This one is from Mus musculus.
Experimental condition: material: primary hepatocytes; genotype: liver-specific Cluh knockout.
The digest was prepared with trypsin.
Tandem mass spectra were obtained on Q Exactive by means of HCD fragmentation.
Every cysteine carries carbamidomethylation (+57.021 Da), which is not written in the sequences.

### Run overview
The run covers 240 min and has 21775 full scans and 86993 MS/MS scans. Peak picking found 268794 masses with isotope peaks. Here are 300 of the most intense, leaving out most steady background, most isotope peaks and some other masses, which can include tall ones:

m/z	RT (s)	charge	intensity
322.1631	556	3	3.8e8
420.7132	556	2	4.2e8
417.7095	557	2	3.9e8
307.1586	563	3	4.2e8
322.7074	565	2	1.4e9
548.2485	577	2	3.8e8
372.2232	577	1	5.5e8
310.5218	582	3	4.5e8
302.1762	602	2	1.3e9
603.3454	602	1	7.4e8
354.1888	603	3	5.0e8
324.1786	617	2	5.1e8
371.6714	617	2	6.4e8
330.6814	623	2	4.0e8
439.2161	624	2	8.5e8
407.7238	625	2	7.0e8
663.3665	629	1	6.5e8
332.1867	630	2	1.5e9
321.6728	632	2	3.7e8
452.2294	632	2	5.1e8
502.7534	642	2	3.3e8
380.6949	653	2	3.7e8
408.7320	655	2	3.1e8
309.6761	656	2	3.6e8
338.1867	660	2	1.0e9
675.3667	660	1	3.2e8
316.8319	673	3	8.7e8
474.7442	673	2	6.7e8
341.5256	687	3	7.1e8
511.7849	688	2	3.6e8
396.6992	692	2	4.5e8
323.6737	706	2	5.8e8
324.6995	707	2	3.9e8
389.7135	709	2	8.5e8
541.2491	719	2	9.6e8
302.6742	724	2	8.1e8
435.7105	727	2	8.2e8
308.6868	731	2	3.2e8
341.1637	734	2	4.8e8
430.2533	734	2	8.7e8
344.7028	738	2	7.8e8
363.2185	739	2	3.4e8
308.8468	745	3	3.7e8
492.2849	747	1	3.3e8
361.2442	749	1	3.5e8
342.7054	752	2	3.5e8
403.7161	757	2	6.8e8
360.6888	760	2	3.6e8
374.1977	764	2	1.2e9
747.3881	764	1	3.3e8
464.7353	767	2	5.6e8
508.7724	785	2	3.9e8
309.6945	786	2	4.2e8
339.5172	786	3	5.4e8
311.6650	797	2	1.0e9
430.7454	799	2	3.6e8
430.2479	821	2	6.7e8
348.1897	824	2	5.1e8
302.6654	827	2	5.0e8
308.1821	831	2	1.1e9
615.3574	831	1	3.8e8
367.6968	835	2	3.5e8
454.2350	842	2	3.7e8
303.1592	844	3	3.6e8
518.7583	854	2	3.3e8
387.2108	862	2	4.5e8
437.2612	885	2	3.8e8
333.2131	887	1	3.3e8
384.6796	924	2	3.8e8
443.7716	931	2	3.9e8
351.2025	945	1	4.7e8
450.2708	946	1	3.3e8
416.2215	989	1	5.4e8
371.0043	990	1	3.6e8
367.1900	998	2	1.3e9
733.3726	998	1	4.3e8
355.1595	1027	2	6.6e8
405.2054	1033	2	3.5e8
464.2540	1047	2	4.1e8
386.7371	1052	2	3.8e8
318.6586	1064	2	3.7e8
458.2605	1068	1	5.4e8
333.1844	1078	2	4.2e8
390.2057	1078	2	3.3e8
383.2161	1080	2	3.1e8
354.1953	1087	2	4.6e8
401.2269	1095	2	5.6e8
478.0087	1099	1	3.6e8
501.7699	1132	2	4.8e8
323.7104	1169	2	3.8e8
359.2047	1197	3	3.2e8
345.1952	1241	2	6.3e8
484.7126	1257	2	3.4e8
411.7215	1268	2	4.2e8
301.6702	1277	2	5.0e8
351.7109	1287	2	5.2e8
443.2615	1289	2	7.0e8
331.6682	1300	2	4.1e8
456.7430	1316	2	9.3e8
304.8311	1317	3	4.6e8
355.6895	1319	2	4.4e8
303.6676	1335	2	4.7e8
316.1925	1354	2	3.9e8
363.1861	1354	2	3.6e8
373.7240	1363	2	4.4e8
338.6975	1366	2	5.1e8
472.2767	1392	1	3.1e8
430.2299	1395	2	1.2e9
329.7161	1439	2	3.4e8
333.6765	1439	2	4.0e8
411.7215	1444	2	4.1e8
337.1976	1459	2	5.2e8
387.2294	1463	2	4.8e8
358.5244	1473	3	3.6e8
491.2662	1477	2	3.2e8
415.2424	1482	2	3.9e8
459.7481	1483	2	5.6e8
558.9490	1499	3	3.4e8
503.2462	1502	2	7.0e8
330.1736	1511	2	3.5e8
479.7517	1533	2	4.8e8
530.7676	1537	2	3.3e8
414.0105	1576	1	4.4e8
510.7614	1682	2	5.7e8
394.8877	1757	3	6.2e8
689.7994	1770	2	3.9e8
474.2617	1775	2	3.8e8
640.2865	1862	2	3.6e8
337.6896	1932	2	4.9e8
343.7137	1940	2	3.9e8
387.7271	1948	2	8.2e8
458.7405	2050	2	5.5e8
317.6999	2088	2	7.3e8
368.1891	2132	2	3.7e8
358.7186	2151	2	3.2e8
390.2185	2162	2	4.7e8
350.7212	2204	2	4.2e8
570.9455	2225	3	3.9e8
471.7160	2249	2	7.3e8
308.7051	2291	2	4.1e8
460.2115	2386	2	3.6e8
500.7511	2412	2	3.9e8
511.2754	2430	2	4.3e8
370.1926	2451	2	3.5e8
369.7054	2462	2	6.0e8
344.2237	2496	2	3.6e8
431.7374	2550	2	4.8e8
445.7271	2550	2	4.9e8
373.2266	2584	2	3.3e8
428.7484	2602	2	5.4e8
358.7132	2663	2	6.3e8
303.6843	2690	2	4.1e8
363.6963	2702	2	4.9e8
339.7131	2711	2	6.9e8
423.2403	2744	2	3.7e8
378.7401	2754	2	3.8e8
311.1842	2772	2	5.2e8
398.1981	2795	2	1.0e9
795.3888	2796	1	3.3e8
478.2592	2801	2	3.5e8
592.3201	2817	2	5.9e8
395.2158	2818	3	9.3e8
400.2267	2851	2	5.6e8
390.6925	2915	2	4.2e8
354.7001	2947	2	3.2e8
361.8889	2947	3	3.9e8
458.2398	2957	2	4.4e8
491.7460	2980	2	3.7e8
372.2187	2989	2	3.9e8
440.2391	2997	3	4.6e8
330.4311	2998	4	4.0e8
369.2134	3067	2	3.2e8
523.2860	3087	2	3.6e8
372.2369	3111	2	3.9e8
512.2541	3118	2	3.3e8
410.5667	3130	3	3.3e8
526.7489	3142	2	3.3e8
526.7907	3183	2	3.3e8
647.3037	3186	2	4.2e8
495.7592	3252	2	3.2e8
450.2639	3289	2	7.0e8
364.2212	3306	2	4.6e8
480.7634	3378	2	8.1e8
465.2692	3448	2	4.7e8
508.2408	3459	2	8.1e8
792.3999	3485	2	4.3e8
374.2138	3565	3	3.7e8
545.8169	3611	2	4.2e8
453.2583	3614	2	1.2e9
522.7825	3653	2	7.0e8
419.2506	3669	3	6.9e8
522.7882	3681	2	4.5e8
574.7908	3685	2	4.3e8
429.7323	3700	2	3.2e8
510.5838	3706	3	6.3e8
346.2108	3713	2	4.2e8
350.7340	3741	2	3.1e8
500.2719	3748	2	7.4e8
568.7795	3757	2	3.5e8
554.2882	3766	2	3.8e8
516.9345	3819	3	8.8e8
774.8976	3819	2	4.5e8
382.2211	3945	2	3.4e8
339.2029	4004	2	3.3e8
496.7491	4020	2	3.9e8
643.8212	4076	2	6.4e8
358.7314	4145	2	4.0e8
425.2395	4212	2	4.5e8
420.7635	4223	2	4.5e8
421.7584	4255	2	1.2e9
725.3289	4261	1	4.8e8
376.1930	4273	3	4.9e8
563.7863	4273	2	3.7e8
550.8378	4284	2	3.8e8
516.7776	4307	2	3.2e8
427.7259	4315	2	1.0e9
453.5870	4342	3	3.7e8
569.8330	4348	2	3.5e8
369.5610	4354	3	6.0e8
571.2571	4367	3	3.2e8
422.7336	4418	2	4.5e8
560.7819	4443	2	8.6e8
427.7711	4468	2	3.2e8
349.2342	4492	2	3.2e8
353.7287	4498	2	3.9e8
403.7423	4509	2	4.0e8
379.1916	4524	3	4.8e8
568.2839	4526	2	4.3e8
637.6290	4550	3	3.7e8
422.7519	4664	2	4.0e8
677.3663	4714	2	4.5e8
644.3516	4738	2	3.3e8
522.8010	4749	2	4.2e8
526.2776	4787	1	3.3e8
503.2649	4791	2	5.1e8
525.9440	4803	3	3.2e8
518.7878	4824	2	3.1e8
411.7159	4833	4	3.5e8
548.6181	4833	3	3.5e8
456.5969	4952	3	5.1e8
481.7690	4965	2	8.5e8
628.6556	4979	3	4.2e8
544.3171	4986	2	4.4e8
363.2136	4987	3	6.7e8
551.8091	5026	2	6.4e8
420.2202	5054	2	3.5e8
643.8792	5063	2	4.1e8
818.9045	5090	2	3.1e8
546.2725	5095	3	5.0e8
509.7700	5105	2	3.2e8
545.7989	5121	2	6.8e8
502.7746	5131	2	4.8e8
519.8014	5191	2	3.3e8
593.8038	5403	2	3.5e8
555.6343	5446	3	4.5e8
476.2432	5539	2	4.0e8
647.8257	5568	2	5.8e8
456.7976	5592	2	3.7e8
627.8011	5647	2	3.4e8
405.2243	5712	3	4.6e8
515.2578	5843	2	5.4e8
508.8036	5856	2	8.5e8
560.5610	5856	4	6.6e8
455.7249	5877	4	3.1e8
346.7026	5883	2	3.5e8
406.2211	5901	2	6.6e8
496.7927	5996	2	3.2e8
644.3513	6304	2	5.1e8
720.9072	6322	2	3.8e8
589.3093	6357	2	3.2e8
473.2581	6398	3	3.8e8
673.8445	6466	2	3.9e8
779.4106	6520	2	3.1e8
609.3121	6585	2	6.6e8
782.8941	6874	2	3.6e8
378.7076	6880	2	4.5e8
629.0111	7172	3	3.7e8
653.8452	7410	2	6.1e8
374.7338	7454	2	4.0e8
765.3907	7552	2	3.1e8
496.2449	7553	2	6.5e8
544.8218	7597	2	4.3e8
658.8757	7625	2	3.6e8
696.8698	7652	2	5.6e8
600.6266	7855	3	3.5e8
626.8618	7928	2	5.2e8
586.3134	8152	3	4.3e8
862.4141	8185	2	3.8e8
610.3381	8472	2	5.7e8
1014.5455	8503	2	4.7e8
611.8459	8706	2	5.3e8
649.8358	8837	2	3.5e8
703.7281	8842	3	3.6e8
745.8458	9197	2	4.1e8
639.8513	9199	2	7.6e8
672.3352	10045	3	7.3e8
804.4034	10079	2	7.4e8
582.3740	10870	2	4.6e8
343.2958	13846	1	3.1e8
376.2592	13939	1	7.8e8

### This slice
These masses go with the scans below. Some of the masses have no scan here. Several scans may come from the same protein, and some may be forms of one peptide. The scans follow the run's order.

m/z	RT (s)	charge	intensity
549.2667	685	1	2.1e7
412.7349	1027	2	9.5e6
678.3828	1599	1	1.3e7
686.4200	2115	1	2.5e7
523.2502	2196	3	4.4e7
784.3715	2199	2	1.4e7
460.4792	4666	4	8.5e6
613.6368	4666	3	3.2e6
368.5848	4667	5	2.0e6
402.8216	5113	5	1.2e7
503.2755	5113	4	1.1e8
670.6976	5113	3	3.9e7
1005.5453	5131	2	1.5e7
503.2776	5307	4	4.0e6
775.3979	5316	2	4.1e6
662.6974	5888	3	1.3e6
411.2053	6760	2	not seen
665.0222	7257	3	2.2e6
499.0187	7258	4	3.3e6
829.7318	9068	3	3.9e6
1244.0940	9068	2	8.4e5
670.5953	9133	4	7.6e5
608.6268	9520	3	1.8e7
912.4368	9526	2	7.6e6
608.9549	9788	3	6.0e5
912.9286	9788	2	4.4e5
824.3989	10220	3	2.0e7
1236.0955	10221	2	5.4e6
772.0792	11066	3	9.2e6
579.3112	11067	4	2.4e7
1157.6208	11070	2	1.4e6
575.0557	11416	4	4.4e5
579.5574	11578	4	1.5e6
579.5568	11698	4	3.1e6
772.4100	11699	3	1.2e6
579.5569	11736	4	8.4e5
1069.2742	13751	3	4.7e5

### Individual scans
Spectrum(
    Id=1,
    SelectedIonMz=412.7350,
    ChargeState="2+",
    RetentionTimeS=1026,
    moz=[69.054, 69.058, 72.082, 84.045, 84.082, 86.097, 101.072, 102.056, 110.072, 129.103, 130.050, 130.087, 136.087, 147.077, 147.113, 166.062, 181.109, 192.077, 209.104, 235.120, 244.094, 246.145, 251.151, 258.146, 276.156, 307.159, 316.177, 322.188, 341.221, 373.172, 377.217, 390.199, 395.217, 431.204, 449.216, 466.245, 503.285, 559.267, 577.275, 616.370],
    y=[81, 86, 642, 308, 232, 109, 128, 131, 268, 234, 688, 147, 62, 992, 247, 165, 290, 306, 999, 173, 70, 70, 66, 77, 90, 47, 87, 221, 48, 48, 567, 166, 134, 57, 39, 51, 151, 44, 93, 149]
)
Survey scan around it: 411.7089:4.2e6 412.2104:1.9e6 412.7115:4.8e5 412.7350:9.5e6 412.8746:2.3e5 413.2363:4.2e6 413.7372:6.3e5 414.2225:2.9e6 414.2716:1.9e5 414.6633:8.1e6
Peptide call: AHLINEK - confident
Identified fragments:
y1: 147.11
y2: 276.16
y3: 390.20
y4: 503.29
y5: 616.37
y6^2+: 377.22
b2: 209.10
b3: 322.19
y1-H2O: 129.10
y1-NH3: 130.09
y2-H2O: 258.15
y3-NH3: 373.17
a2: 181.11
internal NE: 244.09
internal HL: 251.15
internal LIN: 341.22
immonium E-H2O: 84.05
immonium K-NH3: 84.08
immonium L/I: 86.10
immonium E: 102.06
immonium H: 110.07

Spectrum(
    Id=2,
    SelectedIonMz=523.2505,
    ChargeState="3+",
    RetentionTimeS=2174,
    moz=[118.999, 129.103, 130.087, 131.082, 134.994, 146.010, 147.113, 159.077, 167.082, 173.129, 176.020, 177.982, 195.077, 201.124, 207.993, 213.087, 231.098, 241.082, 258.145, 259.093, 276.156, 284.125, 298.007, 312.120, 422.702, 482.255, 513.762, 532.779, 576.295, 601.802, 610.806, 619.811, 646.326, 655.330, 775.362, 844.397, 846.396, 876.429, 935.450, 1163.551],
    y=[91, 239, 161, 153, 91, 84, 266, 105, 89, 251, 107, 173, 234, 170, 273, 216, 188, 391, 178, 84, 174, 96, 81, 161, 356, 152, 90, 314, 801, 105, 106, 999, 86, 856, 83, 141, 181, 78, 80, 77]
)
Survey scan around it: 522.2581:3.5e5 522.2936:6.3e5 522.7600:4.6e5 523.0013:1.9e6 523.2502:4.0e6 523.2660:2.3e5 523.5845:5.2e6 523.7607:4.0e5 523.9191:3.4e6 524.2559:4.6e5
Peptide call: EEASSTGRNFNVEK - confident
Identified fragments:
y1: 147.11
y2: 276.16
y8^2+: 482.26
y9^2+: 532.78
y10^2+: 576.30
y11^2+: 619.81
y12^2+: 655.33
b2: 259.09
y1-H2O: 129.10
y1-NH3: 130.09
y2-H2O: 258.15
y11-H2O^2+: 610.81
y12-H2O^2+: 646.33
b2-H2O: 241.08
b3-H2O: 312.12
a2: 231.10
internal AS-CO: 131.08
internal AS: 159.08

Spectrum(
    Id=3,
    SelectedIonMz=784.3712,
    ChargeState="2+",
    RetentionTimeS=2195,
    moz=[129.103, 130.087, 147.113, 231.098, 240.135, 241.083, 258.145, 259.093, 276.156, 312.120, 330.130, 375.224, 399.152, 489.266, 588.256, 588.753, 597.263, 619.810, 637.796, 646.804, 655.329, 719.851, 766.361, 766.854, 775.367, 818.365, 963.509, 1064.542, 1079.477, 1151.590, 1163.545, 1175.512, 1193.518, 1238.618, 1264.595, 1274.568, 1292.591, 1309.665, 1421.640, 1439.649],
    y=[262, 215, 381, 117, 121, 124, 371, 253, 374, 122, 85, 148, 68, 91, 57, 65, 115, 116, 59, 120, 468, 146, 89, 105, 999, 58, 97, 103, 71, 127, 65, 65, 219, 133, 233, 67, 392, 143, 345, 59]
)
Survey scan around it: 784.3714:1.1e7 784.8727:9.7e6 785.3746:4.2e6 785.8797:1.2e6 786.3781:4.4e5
The same neutral mass as scan 2, in a different charge state and at about the same time. The peaks in common include scan 2's b2, y1, y2, y11^2+ and y12^2+.
Peptide call: EEASSTGRNFNVEK - confident
Identified fragments:
y1: 147.11
y2: 276.16
y3: 375.22
y4: 489.27
y8: 963.51
y9: 1064.54
y10: 1151.59
y11: 1238.62
y11^2+: 619.81
y12: 1309.67
y12^2+: 655.33
y13^2+: 719.85
b2: 259.09
b3: 330.13
b8: 818.37
b10: 1079.48
b11: 1193.52
b11^2+: 597.26
b12: 1292.59
b12^2+: 646.80
b13: 1421.64
y1-H2O: 129.10
y1-NH3: 130.09
y2-H2O: 258.15
b2-H2O: 241.08
b3-H2O: 312.12
b4-H2O: 399.15
b11-H2O: 1175.51
b11-H2O^2+: 588.26
b11-NH3^2+: 588.75
b12-H2O: 1274.57
b12-H2O^2+: 637.80
a2: 231.10
a12: 1264.60
precursor-H2O^2+: 775.37

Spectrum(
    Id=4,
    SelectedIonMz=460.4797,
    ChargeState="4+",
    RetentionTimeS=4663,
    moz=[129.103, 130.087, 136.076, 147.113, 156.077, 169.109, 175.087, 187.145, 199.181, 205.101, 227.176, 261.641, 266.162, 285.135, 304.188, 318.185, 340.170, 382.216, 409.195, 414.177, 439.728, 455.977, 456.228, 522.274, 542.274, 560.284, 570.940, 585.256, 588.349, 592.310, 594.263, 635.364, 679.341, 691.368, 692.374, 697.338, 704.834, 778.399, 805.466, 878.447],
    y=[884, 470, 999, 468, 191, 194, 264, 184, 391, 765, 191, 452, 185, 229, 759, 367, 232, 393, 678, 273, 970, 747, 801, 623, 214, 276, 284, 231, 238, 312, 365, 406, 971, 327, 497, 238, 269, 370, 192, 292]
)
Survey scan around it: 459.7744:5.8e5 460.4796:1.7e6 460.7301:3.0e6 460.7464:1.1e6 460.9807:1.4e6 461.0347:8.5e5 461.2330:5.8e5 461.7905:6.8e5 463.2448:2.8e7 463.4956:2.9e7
Peptide call: HRDILQDYTHEFHK - confident
Identified fragments:
y1: 147.11
y4: 560.28
y5: 697.34
b3: 409.20
b3^2+: 205.10
b4: 522.27
b4^2+: 261.64
b5: 635.36
b5^2+: 318.19
b6^2+: 382.22
b7: 878.45
b7^2+: 439.73
b11^2+: 704.83
y1-H2O: 129.10
y1-NH3: 130.09
y2-H2O: 266.16
y4-H2O: 542.27
y5-H2O^2+: 340.17
y9-NH3^2+: 594.26
precursor-H2O^4+: 455.98
precursor-NH3^4+: 456.23
internal IL-CO: 199.18
internal IL: 227.18
internal FH: 285.14
internal HEF: 414.18
immonium Y: 136.08

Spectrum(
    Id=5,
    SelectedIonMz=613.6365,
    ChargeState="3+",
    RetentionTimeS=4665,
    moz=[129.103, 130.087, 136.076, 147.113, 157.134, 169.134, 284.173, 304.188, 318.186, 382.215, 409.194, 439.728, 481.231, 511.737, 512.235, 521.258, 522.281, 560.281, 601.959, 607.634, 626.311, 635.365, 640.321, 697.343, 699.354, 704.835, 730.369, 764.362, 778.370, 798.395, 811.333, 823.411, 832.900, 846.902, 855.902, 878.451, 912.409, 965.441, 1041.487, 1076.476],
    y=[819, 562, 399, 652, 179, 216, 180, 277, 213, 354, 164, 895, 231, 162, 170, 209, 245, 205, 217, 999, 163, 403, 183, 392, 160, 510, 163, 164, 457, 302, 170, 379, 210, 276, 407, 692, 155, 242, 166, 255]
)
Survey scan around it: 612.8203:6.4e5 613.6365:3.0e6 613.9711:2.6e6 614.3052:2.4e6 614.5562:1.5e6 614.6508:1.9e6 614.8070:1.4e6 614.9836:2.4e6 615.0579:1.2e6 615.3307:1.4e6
Same neutral mass as scan 4, in a different charge state and at about the same time. Shared peaks include that scan's b5^2+, b6^2+, b7, b7^2+, b11^2+, y1, y4 and y5.
Peptide call: HRDILQDYTHEFHK - confident
Identified fragments:
y1: 147.11
y2: 284.17
y4: 560.28
y5: 697.34
y6: 798.40
y7^2+: 481.23
y8: 1076.48
b3: 409.19
b4: 522.28
b5: 635.37
b5^2+: 318.19
b6^2+: 382.22
b7: 878.45
b7^2+: 439.73
b8^2+: 521.26
b11^2+: 704.84
b12^2+: 778.37
b13^2+: 846.90
y1-H2O: 129.10
y1-NH3: 130.09
y12-H2O^2+: 764.36
precursor-H2O^3+: 607.63
immonium Y: 136.08

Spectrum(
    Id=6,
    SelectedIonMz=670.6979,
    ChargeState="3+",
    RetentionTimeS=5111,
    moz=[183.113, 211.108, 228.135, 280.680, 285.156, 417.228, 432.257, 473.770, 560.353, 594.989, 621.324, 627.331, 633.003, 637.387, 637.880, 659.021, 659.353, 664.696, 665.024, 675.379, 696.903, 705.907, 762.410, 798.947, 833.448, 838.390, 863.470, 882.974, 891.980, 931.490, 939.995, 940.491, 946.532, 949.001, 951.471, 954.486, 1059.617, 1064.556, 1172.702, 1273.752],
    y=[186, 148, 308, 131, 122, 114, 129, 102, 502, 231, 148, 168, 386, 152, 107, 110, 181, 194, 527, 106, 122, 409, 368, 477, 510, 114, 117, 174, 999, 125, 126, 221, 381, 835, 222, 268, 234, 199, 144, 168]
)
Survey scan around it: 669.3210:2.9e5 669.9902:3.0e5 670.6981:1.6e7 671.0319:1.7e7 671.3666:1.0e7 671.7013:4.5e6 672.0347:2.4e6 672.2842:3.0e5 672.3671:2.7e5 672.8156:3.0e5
Peptide call: INGEWHTIILASDKREK - confident
Identified fragments:
y3: 432.26
y4: 560.35
y4^2+: 280.68
y5: 675.38
y6: 762.41
y7: 833.45
y7^2+: 417.23
y8: 946.53
y8^2+: 473.77
y9: 1059.62
y10: 1172.70
y11: 1273.75
y12^2+: 705.91
y13^2+: 798.95
y14^2+: 863.47
y15^2+: 891.98
y15^3+: 594.99
y16^2+: 949.00
y16^3+: 633.00
b2: 228.14
b3: 285.16
b7: 838.39
b8: 951.47
b9: 1064.56
y12-H2O^2+: 696.90
y15-H2O^2+: 882.97
y16-H2O^2+: 940.00
y16-NH3^2+: 940.49
b2-NH3: 211.11
b12-H2O^2+: 659.35
precursor-H2O^3+: 664.70
precursor-NH3^3+: 665.02

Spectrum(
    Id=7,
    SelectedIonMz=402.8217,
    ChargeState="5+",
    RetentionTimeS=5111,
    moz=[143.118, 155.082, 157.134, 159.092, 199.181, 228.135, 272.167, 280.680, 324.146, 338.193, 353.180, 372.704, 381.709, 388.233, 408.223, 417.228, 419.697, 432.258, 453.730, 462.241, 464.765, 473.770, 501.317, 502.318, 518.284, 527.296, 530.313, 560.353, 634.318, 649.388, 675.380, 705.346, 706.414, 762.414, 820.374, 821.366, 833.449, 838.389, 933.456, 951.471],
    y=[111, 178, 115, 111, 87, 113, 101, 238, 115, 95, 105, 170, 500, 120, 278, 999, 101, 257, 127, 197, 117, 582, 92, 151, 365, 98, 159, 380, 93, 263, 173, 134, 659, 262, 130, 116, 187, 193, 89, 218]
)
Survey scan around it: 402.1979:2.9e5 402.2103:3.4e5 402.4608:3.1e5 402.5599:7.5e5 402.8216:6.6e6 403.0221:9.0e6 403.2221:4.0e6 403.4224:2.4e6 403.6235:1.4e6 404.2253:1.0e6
Same neutral mass as scan 6, at another charge and at about the same time. Shared peaks include that scan's y3, y4, y4^2+, y5, y6, y7, y7^2+ and y8^2+.
Peptide call: INGEWHTIILASDKREK - confident
Identified fragments:
y3: 432.26
y4: 560.35
y4^2+: 280.68
y5: 675.38
y5^2+: 338.19
y6: 762.41
y6^2+: 381.71
y7: 833.45
y7^2+: 417.23
y8^2+: 473.77
y9^2+: 530.31
b2: 228.14
b7: 838.39
b7^2+: 419.70
b8: 951.47
y4-NH3^2+: 272.17
y6-H2O^2+: 372.70
y7-H2O^2+: 408.22
y8-H2O^2+: 464.77
b7-H2O: 820.37
b7-NH3: 821.37
b8-H2O: 933.46
internal WH: 324.15
immonium W: 159.09

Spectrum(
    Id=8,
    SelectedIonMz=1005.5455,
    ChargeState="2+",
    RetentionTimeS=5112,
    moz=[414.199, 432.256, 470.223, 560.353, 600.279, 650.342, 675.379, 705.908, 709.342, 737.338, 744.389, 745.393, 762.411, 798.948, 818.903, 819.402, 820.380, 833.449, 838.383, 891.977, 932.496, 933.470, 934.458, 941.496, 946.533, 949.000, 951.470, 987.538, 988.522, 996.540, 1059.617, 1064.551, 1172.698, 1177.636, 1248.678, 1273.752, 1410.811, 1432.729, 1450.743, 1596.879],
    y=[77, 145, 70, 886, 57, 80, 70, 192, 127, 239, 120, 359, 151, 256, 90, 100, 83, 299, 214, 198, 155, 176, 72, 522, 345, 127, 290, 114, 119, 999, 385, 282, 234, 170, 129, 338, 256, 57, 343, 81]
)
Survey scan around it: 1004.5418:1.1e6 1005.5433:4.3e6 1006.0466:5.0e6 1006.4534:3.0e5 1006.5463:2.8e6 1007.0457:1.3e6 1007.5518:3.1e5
The same neutral mass as scan 7, at another charge and at about the same time. Shared peaks include that scan's b7, b8, y3, y4, y5, y6 and y7.
Peptide call: INGEWHTIILASDKREK - confident
Identified fragments:
y3: 432.26
y4: 560.35
y5: 675.38
y6: 762.41
y7: 833.45
y8: 946.53
y9: 1059.62
y10: 1172.70
y11: 1273.75
y12: 1410.81
y12^2+: 705.91
y13: 1596.88
y13^2+: 798.95
y15^2+: 891.98
y16^2+: 949.00
b4: 414.20
b5: 600.28
b6: 737.34
b7: 838.38
b8: 951.47
b9: 1064.55
b10: 1177.64
b11: 1248.68
b13: 1450.74
b16^2+: 932.50
y6-NH3: 745.39
b7-H2O: 820.38
b13-H2O: 1432.73
a6: 709.34
precursor-H2O^2+: 996.54

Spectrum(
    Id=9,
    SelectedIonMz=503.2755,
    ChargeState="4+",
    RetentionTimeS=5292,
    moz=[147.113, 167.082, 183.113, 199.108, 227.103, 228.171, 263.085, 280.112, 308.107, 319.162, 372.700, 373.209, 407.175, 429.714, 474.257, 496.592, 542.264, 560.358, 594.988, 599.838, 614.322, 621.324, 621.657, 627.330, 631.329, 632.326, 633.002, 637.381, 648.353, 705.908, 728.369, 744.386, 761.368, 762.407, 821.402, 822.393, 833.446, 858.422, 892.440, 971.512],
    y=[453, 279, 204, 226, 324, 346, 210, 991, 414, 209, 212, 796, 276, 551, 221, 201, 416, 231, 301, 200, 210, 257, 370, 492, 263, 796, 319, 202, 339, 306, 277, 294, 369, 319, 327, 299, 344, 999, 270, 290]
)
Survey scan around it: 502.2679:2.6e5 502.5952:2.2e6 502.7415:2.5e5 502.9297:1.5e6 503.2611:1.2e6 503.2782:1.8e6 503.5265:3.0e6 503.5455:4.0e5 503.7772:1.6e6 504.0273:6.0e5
The same neutral mass as scan 7, at another charge, but 3 min later. Recurring here: that scan's y4, y6 and y7.
Peptide call: INGEWHTIILASDKREK - confident
Identified fragments:
y1: 147.11
y4: 560.36
y6: 762.41
y7: 833.45
y11^2+: 637.38
y12^2+: 705.91
y15^3+: 594.99
y16^3+: 633.00
y6-H2O^2+: 372.70
Probably mixed in: CFVKLPEGTTPEK (3+), giving b2 308.11, y3 373.21, b3 407.18, y4 474.26, y6 632.33, b5 648.35, y7 761.37, y8 858.42, y9 971.51

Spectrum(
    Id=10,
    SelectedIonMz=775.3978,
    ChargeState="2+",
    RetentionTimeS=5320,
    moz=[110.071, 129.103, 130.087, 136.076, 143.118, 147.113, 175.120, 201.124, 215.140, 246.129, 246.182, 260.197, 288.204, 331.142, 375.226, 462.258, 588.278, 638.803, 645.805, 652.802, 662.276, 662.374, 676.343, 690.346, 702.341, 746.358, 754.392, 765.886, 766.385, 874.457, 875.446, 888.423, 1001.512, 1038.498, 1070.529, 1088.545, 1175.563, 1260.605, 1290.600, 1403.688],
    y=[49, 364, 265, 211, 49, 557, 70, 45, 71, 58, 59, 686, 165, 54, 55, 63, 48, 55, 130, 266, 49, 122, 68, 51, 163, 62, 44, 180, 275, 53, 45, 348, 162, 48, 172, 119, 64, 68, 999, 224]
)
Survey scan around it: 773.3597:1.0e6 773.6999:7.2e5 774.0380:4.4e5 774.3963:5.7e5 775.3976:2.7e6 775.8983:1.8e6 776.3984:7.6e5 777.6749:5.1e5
Peptide call: GLYGREPDLSSDIK - confident
Identified fragments:
y1: 147.11
y2: 260.20
y3: 375.23
y4: 462.26
y6: 662.37
y8: 874.46
y12^2+: 690.35
b6: 676.34
b8: 888.42
b9: 1001.51
b10: 1088.55
b11: 1175.56
b12: 1290.60
b12^2+: 645.81
b13: 1403.69
b13^2+: 702.34
y1-H2O: 129.10
y1-NH3: 130.09
b10-H2O: 1070.53
a2: 143.12
precursor-H2O^2+: 766.39
internal LS: 201.12
immonium Y: 136.08

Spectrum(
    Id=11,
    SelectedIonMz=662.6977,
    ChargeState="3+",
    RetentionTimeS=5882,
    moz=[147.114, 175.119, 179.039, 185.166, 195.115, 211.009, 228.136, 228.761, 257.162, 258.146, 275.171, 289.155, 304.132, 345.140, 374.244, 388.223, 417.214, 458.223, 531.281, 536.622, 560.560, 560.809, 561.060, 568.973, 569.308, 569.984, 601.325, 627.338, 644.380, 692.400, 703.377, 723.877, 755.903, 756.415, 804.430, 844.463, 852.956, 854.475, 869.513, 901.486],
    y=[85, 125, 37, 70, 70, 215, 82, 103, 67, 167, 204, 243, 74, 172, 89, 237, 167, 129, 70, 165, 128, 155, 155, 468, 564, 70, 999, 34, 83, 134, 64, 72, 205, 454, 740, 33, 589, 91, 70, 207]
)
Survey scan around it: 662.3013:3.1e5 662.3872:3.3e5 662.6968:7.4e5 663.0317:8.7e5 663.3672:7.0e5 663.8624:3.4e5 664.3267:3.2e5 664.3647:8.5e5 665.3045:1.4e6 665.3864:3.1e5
Peptide call: unidentified

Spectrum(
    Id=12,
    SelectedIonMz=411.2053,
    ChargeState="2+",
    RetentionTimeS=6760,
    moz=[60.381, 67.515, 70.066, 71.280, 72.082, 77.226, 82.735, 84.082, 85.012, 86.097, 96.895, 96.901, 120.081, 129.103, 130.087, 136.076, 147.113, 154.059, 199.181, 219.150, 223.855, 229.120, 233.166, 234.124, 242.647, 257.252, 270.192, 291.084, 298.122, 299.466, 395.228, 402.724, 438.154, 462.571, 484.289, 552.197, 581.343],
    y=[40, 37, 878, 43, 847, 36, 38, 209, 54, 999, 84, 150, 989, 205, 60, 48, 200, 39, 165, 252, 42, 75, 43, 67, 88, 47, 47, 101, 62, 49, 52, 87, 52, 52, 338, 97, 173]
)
Peptide call: unassigned

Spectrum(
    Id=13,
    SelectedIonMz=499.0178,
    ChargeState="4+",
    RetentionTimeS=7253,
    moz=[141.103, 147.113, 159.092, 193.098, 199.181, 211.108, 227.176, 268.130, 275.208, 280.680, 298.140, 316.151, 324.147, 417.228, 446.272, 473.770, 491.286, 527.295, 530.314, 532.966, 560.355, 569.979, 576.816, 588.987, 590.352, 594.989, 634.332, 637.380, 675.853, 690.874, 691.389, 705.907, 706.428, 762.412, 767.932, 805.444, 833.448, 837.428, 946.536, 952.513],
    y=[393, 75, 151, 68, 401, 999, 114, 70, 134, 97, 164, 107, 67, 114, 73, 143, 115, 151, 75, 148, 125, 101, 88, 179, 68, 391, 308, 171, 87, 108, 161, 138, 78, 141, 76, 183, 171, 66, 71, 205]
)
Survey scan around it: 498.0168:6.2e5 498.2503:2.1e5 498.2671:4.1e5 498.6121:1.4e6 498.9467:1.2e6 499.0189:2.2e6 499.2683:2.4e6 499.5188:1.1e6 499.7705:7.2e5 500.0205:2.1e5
Against scan 6, this peptide measures about 17.03 Da lighter. The peaks in common include that scan's y4^2+, y6, y7, y7^2+, y8, y8^2+, y12^2+ and y15^3+. Shifted by that mass: scan 6's b2 to 211.11, b3 to 268.13.
Peptide call: IN[Ammonia-loss]GEWHTIILASDKREK - leaning
Identified fragments:
y1: 147.11
y4: 560.36
y4^2+: 280.68
y6: 762.41
y7: 833.45
y7^2+: 417.23
y8: 946.54
y8^2+: 473.77
y9^2+: 530.31
y11^2+: 637.38
y12^2+: 705.91
y13^3+: 532.97
y15^3+: 594.99
b2: 211.11
b3: 268.13
b2-H2O: 193.10
internal II-CO: 199.18
internal II: 227.18
internal WH: 324.15
immonium W: 159.09

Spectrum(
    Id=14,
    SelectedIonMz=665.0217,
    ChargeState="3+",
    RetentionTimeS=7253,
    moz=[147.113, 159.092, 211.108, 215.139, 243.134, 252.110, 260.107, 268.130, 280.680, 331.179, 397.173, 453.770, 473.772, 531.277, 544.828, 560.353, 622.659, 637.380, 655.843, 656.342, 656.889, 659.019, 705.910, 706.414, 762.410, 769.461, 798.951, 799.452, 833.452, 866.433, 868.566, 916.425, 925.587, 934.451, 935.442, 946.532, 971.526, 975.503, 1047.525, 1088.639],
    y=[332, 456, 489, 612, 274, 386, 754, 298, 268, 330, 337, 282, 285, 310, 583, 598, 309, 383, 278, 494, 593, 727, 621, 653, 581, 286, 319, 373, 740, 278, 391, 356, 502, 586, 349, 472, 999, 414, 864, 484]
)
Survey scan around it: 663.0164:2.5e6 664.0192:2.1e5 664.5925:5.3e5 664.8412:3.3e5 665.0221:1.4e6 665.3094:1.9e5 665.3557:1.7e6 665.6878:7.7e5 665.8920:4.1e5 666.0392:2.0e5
Compared with scan 6, the neutral mass is about 17.03 Da lighter. Recurring here: that scan's y4, y4^2+, y6, y7, y8, y8^2+, y12^2+ and y13^2+. Shifted by that mass: scan 6's b2 to 211.11, b3 to 268.13, b8 to 934.45, b9 to 1047.53.
Peptide call: IN[Ammonia-loss]GEWHTIILASDKREK - leaning
Identified fragments:
y1: 147.11
y4: 560.35
y4^2+: 280.68
y6: 762.41
y7: 833.45
y8: 946.53
y8^2+: 473.77
y11^2+: 637.38
y12^2+: 705.91
y13^2+: 798.95
b2: 211.11
b3: 268.13
b4: 397.17
b8: 934.45
b9: 1047.53
b8-H2O: 916.43
precursor-H2O^3+: 659.02
internal TI: 215.14
immonium W: 159.09
y12^2+ isotope: 706.41
y13^2+ isotope: 799.45

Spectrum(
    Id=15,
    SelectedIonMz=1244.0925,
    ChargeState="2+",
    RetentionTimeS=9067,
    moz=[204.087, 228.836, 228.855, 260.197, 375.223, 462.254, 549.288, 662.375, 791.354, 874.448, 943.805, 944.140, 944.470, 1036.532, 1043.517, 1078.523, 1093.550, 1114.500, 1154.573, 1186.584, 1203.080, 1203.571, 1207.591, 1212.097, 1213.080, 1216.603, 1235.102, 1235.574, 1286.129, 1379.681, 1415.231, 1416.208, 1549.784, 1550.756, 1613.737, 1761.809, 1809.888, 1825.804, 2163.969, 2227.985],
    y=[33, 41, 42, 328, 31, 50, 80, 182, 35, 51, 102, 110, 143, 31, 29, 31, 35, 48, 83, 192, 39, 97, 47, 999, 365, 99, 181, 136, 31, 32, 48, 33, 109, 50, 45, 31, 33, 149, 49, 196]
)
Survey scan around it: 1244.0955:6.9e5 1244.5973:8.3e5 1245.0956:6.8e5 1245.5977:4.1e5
Relative to scan 10, this peptide measures about 937.39 Da heavier. Shared peaks include that scan's y2, y3, y4, y6 and y8. Moved by the same mass, divided by the ion's charge: scan 10's b6 to 1613.74 (b14 here), b8 to 1825.80 (b16 here), b12 to 2227.99 (b20 here), b12^2+ to 1114.50 (b20^2+ here).
Peptide call: DGETFQLM[Oxidation]GLYGREPDLSSDIK - confident
Identified fragments:
y2: 260.20
y3: 375.22
y4: 462.25
y5: 549.29
y6: 662.38
y8: 874.45
y11: 1216.60
y12: 1379.68
y14: 1549.78
y16: 1809.89
y19^2+: 1093.55
y21^2+: 1186.58
b7: 791.35
b14: 1613.74
b16: 1825.80
b20: 2227.99
b20^2+: 1114.50
y21-CH4SO^2+: 1154.57
b16-CH4SO: 1761.81
precursor-CH4SO^2+: 1212.10
precursor-H2O^2+: 1235.10
precursor-NH3^2+: 1235.57

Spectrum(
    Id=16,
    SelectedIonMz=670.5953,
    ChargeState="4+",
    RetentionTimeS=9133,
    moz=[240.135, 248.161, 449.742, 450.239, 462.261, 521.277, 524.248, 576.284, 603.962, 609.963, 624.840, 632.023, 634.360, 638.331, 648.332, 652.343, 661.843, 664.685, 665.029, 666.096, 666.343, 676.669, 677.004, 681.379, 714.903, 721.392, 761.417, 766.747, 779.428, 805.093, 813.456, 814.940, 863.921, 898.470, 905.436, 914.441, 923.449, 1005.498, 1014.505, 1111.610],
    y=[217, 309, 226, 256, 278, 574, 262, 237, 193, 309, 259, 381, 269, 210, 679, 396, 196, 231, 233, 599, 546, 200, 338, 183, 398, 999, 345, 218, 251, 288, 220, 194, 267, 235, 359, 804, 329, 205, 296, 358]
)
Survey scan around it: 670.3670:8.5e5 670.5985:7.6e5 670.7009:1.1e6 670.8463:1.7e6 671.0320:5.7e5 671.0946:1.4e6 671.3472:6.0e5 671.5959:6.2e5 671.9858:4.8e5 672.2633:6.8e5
Peptide call: EHDHLRNSDRLIEETISIAMATK - fairly confident
Identified fragments:
y2: 248.16
y4: 450.24
y5: 521.28
y6: 634.36
y7: 721.39
y20^3+: 766.75
y21^3+: 805.09
y22^4+: 638.33
b15^2+: 923.45
b14-H2O^2+: 863.92
b15-H2O^2+: 914.44
b17-H2O^2+: 1014.51
precursor-H2O^4+: 666.10
precursor-NH3^4+: 666.34
Probably mixed in: DSRLVLEVAQHLGESTVR (3+), giving y6 648.33, y7 761.42, y8 898.47, b10 1111.61

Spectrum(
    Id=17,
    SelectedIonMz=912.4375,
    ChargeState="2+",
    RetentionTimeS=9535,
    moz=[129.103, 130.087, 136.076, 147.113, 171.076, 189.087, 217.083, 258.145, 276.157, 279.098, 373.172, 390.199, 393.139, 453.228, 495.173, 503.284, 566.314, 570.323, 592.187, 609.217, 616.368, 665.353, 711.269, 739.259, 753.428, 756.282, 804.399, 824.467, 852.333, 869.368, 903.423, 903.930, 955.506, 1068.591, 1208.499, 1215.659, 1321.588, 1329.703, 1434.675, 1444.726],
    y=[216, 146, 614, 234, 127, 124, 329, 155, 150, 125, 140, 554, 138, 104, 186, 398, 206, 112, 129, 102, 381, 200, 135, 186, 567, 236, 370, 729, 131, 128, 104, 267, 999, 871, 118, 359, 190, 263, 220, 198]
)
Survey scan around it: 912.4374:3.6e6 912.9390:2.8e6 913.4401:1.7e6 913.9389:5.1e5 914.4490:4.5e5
Relative to scan 1, the neutral mass is about 999.40 Da heavier. The peaks in common include scan 1's y1, y2, y3, y4 and y5. Shifted by that mass: scan 1's b2 to 1208.50 (b10 here), b3 to 1321.59 (b11 here).
Peptide call: TDYDNFLMAHLINEK - confident
Identified fragments:
y1: 147.11
y2: 276.16
y3: 390.20
y4: 503.28
y5: 616.37
y6: 753.43
y7: 824.47
y8: 955.51
y9: 1068.59
y10: 1215.66
y11: 1329.70
y11^2+: 665.35
y12: 1444.73
y13^2+: 804.40
b2: 217.08
b4: 495.17
b5: 609.22
b6: 756.28
b7: 869.37
b10: 1208.50
b11: 1321.59
b12: 1434.68
y1-H2O: 129.10
y1-NH3: 130.09
y2-H2O: 258.15
y3-NH3: 373.17
b5-NH3: 592.19
b6-NH3: 739.26
b7-NH3: 852.33
a2: 189.09
precursor-H2O^2+: 903.42
precursor-NH3^2+: 903.93
internal DY: 279.10
internal YDN: 393.14
internal LMAH: 453.23
immonium Y: 136.08

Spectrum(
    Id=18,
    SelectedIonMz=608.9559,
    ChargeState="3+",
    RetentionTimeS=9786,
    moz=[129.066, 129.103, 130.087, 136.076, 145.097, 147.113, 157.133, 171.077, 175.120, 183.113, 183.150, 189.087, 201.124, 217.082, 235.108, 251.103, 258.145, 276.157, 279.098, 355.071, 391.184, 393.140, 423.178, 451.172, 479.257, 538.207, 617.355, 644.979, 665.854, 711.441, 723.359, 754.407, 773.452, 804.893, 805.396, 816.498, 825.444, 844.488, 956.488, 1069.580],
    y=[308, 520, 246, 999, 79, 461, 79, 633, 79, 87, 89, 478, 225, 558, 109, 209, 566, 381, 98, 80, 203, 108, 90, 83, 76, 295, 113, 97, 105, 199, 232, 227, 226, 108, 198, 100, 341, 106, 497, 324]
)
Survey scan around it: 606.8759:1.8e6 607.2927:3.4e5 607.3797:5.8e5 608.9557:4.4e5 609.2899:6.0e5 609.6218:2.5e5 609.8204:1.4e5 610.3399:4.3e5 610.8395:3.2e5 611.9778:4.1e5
Relative to scan 17, this peptide measures about 0.99 Da heavier. Shared peaks include that scan's b2, y1 and y2. Moved by the same mass: that scan's y3 to 391.18, y5 to 617.36, y6 to 754.41, y7 to 825.44, y8 to 956.49.
Peptide call: TDYDNFLMAHLIN[Deamidated]EK - confident
Identified fragments:
y1: 147.11
y2: 276.16
y3: 391.18
y5: 617.36
y6: 754.41
y7: 825.44
y8: 956.49
y9: 1069.58
y11^2+: 665.85
y12^2+: 723.36
y13^2+: 804.89
b2: 217.08
y1-H2O: 129.10
y1-NH3: 130.09
y2-H2O: 258.15
a2: 189.09
internal DY-CO: 251.10
internal DY: 279.10
internal YDN: 393.14
immonium Y: 136.08
y13^2+ isotope: 805.40

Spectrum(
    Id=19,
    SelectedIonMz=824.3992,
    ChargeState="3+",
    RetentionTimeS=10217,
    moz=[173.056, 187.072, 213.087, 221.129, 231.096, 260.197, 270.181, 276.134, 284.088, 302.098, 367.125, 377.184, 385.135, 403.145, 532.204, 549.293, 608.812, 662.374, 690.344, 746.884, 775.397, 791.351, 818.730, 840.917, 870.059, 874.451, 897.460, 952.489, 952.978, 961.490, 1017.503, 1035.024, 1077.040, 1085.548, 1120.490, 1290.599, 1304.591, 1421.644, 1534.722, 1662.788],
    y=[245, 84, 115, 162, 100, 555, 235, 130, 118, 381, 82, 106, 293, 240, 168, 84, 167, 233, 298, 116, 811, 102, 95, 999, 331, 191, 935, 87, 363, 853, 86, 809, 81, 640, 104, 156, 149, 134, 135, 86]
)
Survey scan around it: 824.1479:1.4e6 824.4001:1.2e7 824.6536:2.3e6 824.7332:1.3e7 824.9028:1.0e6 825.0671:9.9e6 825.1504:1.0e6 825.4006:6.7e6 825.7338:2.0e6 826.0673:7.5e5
Against scan 15, the neutral mass is about 15.99 Da lighter. Recurring here: that scan's b7, y2, y5, y6 and y8. Shifted by that mass, divided by the ion's charge: that scan's y19^2+ to 1085.55.
Peptide call: DGETFQLMGLYGREPDLSSDIK - confident
Identified fragments:
y2: 260.20
y5: 549.29
y6: 662.37
y8: 874.45
y11^2+: 608.81
y12^2+: 690.34
y13^2+: 746.88
y14^2+: 775.40
y15^2+: 840.92
y16^2+: 897.46
y17^2+: 961.49
y18^2+: 1035.02
y19^2+: 1085.55
b2: 173.06
b3: 302.10
b4: 403.15
b7: 791.35
y17-H2O^2+: 952.49
y17-NH3^2+: 952.98
y19-NH3^2+: 1077.04
b3-H2O: 284.09
b4-H2O: 385.14
b5-H2O: 532.20
precursor-NH3^3+: 818.73
internal GE: 187.07
internal PD: 213.09
internal ET: 231.10
internal FQ: 276.13
internal TFQ: 377.18

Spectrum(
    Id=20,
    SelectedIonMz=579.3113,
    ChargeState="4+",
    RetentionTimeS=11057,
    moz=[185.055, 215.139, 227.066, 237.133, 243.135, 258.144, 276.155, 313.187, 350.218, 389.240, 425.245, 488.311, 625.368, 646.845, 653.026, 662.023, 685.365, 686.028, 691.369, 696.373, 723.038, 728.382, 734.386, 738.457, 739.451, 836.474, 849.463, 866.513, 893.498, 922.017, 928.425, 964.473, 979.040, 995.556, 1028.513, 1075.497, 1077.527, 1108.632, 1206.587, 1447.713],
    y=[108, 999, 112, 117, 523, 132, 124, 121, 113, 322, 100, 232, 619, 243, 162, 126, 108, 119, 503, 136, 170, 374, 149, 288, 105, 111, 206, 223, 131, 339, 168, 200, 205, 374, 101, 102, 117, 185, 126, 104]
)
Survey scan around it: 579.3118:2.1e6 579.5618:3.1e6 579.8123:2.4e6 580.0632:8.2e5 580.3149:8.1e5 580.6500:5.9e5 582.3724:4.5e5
Peptide call: IEDNGNFRLFLEQIHVLEK - confident
Identified fragments:
y2: 276.16
y3: 389.24
y4: 488.31
y5: 625.37
y5^2+: 313.19
y6: 738.46
y7: 866.51
y8: 995.56
y9: 1108.63
y13^2+: 836.47
y14^2+: 893.50
y15^2+: 922.02
y16^2+: 979.04
y16^3+: 653.03
y17^3+: 691.37
y18^3+: 734.39
b2: 243.14
b10: 1206.59
y2-H2O: 258.14
y7-NH3^2+: 425.25
b8-H2O: 928.43
a2: 215.14
internal HV: 237.13
internal IHV: 350.22

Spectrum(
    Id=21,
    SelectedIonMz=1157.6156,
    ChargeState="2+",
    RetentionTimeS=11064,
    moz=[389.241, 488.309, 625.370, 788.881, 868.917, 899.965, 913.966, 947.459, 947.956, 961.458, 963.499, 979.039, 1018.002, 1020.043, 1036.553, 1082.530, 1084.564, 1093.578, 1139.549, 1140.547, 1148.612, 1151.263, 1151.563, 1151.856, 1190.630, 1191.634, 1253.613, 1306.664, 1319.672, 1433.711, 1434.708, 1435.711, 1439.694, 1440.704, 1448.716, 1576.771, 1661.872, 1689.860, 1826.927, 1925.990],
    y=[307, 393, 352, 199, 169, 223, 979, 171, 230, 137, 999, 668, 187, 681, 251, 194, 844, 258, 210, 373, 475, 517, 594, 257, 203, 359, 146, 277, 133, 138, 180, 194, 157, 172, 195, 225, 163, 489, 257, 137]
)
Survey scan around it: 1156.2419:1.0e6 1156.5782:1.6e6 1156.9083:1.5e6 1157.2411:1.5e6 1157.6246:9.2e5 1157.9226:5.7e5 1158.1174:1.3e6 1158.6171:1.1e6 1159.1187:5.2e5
The same neutral mass as scan 20, in a different charge state and at about the same time. Recurring here: that scan's y3, y4, y5 and y16^2+.
Peptide call: IEDNGNFRLFLEQIHVLEK - confident
Identified fragments:
y3: 389.24
y4: 488.31
y5: 625.37
y16^2+: 979.04
y17^2+: 1036.55
b11: 1319.67
b12: 1448.72
b13: 1576.77
b14: 1689.86
b15: 1826.93
b15^2+: 913.97
b16: 1925.99
b16^2+: 963.50
b17^2+: 1020.04
b18^2+: 1084.56
a14: 1661.87
precursor-H2O^2+: 1148.61

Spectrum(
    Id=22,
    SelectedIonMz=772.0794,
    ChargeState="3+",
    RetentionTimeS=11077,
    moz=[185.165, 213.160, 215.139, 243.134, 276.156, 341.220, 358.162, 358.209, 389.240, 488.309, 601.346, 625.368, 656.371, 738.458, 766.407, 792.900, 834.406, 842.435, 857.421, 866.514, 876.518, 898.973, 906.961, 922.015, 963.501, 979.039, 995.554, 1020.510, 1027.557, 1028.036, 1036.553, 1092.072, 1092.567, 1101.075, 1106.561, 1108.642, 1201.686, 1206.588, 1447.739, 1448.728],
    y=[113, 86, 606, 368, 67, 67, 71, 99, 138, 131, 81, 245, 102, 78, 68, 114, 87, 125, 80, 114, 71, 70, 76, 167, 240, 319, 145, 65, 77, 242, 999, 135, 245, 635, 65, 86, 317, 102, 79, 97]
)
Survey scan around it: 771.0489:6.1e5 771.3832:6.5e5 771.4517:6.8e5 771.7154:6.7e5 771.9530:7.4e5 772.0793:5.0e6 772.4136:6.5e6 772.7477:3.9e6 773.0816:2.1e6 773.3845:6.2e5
The same neutral mass as scan 20, in a different charge state and at about the same time. Recurring here: that scan's y4, y5, y6, y7, y8, y9, y15^2+ and y16^2+.
Peptide call: IEDNGNFRLFLEQIHVLEK - confident
Identified fragments:
y2: 276.16
y3: 389.24
y4: 488.31
y5: 625.37
y6: 738.46
y7: 866.51
y8: 995.55
y9: 1108.64
y15^2+: 922.02
y16^2+: 979.04
y17^2+: 1036.55
y18^2+: 1101.08
b2: 243.13
b3: 358.16
b10: 1206.59
b12: 1448.73
b16^2+: 963.50
y17-H2O^2+: 1027.56
y17-NH3^2+: 1028.04
y18-H2O^2+: 1092.07
y18-NH3^2+: 1092.57
a2: 215.14
precursor-NH3^3+: 766.41
internal VL-CO: 185.17
internal VL: 213.16

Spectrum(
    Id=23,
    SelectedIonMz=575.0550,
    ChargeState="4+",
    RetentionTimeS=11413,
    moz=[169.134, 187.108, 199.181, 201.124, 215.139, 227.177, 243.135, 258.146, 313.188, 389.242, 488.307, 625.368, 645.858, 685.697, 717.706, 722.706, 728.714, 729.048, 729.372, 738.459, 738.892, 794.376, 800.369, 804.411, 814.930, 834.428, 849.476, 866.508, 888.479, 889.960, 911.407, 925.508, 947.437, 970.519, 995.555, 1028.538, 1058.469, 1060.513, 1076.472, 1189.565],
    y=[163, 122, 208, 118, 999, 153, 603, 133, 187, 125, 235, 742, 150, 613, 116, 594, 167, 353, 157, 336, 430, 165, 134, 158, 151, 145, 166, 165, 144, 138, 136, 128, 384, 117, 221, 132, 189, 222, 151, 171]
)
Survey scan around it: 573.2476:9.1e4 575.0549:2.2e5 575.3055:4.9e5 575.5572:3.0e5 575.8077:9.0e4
Peptide call: IEDN[Ammonia-loss]GNFRLFLEQIHVLEK - doubtful or IEDNGN[Ammonia-loss]FRLFLEQIHVLEK - doubtful
Identified fragments (first sequence):
y3: 389.24
y4: 488.31
y5: 625.37
y5^2+: 313.19
y6: 738.46
y7: 866.51
y8: 995.56
y16^2+: 970.52
y17^3+: 685.70
y18^3+: 728.71
b2: 243.14
b10: 1189.57
b18^3+: 717.71
y2-H2O: 258.15
y7-NH3: 849.48
b8-H2O: 911.41
a2: 215.14
y18^3+ isotope: 729.05

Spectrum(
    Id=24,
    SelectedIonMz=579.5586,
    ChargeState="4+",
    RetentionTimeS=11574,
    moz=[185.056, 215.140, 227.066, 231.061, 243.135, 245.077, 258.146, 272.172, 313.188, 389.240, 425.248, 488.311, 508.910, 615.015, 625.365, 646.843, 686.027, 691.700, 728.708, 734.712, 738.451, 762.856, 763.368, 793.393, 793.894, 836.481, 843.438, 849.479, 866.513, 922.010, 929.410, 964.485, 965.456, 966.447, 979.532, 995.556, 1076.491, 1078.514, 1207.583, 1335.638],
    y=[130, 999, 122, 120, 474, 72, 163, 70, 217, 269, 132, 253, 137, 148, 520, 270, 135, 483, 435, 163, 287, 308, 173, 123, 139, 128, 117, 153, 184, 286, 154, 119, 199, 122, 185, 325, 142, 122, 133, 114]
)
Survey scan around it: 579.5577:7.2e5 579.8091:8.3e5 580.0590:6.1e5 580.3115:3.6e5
Relative to scan 21, this peptide measures about 0.99 Da heavier. Recurring here: scan 21's y3, y4 and y5. Moved by the same mass, divided by the ion's charge: scan 21's y16^2+ to 979.53.
Peptide call: IEDN[Deamidated]GNFRLFLEQIHVLEK - fairly confident or IEDNGN[Deamidated]FRLFLEQIHVLEK - doubtful
Identified fragments (first sequence):
y3: 389.24
y4: 488.31
y5: 625.37
y5^2+: 313.19
y6: 738.45
y7: 866.51
y8: 995.56
y13^2+: 836.48
y15^2+: 922.01
y15^3+: 615.02
y16^2+: 979.53
y17^3+: 691.70
y18^3+: 734.71
b2: 243.14
b10: 1207.58
y2-H2O: 258.15
y7-NH3: 849.48
y7-NH3^2+: 425.25
b8-H2O: 929.41
a2: 215.14
internal ED-H2O: 227.07
internal DN[Deamidated]: 231.06
internal ED: 245.08

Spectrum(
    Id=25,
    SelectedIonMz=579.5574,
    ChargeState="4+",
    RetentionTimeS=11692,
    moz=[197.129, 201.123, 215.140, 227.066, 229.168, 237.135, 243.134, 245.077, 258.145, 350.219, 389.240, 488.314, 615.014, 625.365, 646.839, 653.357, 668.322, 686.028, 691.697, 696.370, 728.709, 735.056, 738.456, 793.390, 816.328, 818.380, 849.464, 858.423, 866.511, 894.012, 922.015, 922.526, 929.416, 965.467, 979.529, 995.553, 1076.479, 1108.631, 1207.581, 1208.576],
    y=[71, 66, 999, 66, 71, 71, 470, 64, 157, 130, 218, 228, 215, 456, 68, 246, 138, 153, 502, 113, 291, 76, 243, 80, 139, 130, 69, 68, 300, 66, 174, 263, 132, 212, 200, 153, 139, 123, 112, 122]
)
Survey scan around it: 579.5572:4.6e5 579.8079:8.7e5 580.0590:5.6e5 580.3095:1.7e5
The same precursor as scan 24, but 2 min later. Shared peaks include that scan's y5, y6, y7, y8, y15^2+, y15^3+, y16^2+ and y17^3+.
Peptide call: IEDN[Deamidated]GNFRLFLEQIHVLEK - fairly confident
Identified fragments:
y3: 389.24
y4: 488.31
y5: 625.37
y6: 738.46
y7: 866.51
y8: 995.55
y9: 1108.63
y15^2+: 922.02
y15^3+: 615.01
y16^2+: 979.53
y16^3+: 653.36
y17^3+: 691.70
b2: 243.13
b10: 1207.58
y2-H2O: 258.15
b8-H2O: 929.42
a2: 215.14
internal ED-H2O: 227.07
internal HV: 237.14
internal ED: 245.08
internal IHV: 350.22
b10 isotope: 1208.58

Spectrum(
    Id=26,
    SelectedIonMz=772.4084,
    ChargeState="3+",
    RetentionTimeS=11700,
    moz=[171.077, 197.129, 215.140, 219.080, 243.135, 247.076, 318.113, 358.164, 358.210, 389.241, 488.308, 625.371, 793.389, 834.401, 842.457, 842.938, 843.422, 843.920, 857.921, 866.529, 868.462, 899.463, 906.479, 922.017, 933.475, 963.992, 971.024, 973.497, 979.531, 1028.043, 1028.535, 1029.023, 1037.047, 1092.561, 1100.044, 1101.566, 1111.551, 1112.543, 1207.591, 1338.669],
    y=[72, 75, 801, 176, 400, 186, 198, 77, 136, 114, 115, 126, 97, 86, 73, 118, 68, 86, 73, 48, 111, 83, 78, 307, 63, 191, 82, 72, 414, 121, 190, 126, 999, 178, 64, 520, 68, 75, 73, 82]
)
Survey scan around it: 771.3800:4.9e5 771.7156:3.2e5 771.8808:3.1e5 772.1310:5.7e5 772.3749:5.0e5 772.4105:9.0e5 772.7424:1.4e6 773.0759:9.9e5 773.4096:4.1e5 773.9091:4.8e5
The same neutral mass as scan 24, at another charge, but 2 min later. The peaks in common include scan 24's b2, y3, y4, y5, y15^2+ and y16^2+.
Peptide call: IEDN[Deamidated]GNFRLFLEQIHVLEK - fairly confident
Identified fragments:
y3: 389.24
y4: 488.31
y5: 625.37
y15^2+: 922.02
y16^2+: 979.53
y17^2+: 1037.05
y18^2+: 1101.57
b2: 243.14
b3: 358.16
b16^2+: 963.99
y16-NH3^2+: 971.02
y17-H2O^2+: 1028.04
y17-NH3^2+: 1028.54
y18-H2O^2+: 1092.56
a2: 215.14

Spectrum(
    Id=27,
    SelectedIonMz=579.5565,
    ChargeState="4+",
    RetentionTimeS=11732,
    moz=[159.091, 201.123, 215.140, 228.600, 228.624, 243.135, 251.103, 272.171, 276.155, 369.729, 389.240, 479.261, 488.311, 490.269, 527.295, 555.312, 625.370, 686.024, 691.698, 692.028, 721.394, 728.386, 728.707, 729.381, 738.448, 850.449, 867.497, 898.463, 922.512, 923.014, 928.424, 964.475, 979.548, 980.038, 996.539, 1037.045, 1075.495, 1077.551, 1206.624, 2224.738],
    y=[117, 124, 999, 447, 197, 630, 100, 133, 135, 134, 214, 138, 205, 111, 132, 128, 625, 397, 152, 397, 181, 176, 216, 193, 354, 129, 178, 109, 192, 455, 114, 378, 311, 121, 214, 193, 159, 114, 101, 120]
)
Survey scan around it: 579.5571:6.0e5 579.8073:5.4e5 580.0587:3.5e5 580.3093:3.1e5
The same precursor as scan 25. A modification may sit on another residue here, which would move the fragments between the two sites. The peaks in common include that scan's b2, y3, y4, y5, y6 and y17^3+.
Peptide call: IEDNGNFRLFLEQ[Deamidated]IHVLEK - confident
Identified fragments:
y2: 276.16
y3: 389.24
y4: 488.31
y5: 625.37
y6: 738.45
y6^2+: 369.73
y7: 867.50
y8: 996.54
y9^2+: 555.31
y15^2+: 922.51
y16^4+: 490.27
y17^2+: 1037.05
y17^3+: 691.70
b2: 243.14
b8-H2O: 928.42
a2: 215.14
internal Q[Deamidated]IHV: 479.26

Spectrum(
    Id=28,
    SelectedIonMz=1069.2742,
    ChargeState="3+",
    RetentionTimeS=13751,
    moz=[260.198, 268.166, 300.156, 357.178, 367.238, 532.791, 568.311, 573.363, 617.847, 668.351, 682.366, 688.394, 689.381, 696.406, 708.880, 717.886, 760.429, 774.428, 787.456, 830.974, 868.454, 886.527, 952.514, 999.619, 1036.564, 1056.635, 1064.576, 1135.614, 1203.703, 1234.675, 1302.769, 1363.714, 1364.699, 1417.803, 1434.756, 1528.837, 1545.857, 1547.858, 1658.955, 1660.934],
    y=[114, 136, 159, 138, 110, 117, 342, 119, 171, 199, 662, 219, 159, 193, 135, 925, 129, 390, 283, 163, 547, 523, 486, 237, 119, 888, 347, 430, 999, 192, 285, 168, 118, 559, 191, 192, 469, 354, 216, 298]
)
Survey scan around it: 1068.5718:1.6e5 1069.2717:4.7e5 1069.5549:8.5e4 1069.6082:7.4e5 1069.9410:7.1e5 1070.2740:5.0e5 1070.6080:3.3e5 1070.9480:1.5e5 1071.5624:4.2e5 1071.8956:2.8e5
Peptide call: unknown

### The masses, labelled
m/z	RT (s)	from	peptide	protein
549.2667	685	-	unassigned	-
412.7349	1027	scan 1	AHLINEK	Mup2 (or a close relative)
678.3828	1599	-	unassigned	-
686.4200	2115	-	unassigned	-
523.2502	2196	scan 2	EEASSTGRNFNVEK	Mup2 (or a close relative)
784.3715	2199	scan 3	EEASSTGRNFNVEK	Mup2 (or a close relative)
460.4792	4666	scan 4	HRDILQDYTHEFHK	Gosr1
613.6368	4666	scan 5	HRDILQDYTHEFHK	Gosr1
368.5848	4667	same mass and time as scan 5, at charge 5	HRDILQDYTHEFHK	Gosr1
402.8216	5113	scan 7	INGEWHTIILASDKREK	Mup2 (or a close relative)
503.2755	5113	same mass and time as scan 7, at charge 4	INGEWHTIILASDKREK	Mup2 (or a close relative)
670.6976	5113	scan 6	INGEWHTIILASDKREK	Mup2 (or a close relative)
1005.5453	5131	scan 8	INGEWHTIILASDKREK	Mup2 (or a close relative)
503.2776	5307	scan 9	INGEWHTIILASDKREK	Mup2 (or a close relative)
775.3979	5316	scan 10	GLYGREPDLSSDIK	Mup2 (or a close relative)
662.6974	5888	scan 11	unassigned	-
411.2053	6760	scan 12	unassigned	-
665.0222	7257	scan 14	IN[Ammonia-loss]GEWHTIILASDKREK (uncertain)	Mup2 (or a close relative), if the peptide is right
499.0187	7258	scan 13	IN[Ammonia-loss]GEWHTIILASDKREK (uncertain)	Mup2 (or a close relative), if the peptide is right
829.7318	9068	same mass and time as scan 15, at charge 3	DGETFQLM[Oxidation]GLYGREPDLSSDIK	Mup2 (or a close relative)
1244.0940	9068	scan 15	DGETFQLM[Oxidation]GLYGREPDLSSDIK	Mup2 (or a close relative)
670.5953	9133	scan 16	EHDHLRNSDRLIEETISIAMATK	Gosr1
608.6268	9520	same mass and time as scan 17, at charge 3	TDYDNFLMAHLINEK	Mup2 (or a close relative)
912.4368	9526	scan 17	TDYDNFLMAHLINEK	Mup2 (or a close relative)
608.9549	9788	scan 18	TDYDNFLMAHLIN[Deamidated]EK	Mup2 (or a close relative)
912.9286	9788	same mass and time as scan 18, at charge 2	TDYDNFLMAHLIN[Deamidated]EK	Mup2 (or a close relative)
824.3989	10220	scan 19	DGETFQLMGLYGREPDLSSDIK	Mup2 (or a close relative)
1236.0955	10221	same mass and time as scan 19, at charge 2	DGETFQLMGLYGREPDLSSDIK	Mup2 (or a close relative)
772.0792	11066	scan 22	IEDNGNFRLFLEQIHVLEK	Mup2
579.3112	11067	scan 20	IEDNGNFRLFLEQIHVLEK	Mup2
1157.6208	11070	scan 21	IEDNGNFRLFLEQIHVLEK	Mup2
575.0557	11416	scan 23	IEDN[Ammonia-loss]GNFRLFLEQIHVLEK (only a guess)	Mup2, if the peptide is right
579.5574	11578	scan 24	IEDN[Deamidated]GNFRLFLEQIHVLEK (site uncertain)	Mup2
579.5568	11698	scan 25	IEDN[Deamidated]GNFRLFLEQIHVLEK	Mup2
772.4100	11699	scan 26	IEDN[Deamidated]GNFRLFLEQIHVLEK	Mup2
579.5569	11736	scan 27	IEDNGNFRLFLEQ[Deamidated]IHVLEK	Mup2
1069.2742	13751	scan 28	unassigned	-

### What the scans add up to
- Scans 1, 2, 3, 6, 7, 8, 9, 10, 15, 17, 18, 19, 20, 21, 22, 24, 25, 26 and 27: 7 peptides of Major urinary protein 2 (Mup2, P11589). These scans cover residues 19-68 and 113-149 of its 180 residues. 6 of the peptides could also come from a close relative. Scans 13, 14 and 23 may belong here too.
- Scans 4, 5 and 16: 2 peptides of Golgi SNAP receptor complex member 1 (Gosr1, O88630). These scans cover residues 111-124 and 166-188 of its 250 residues.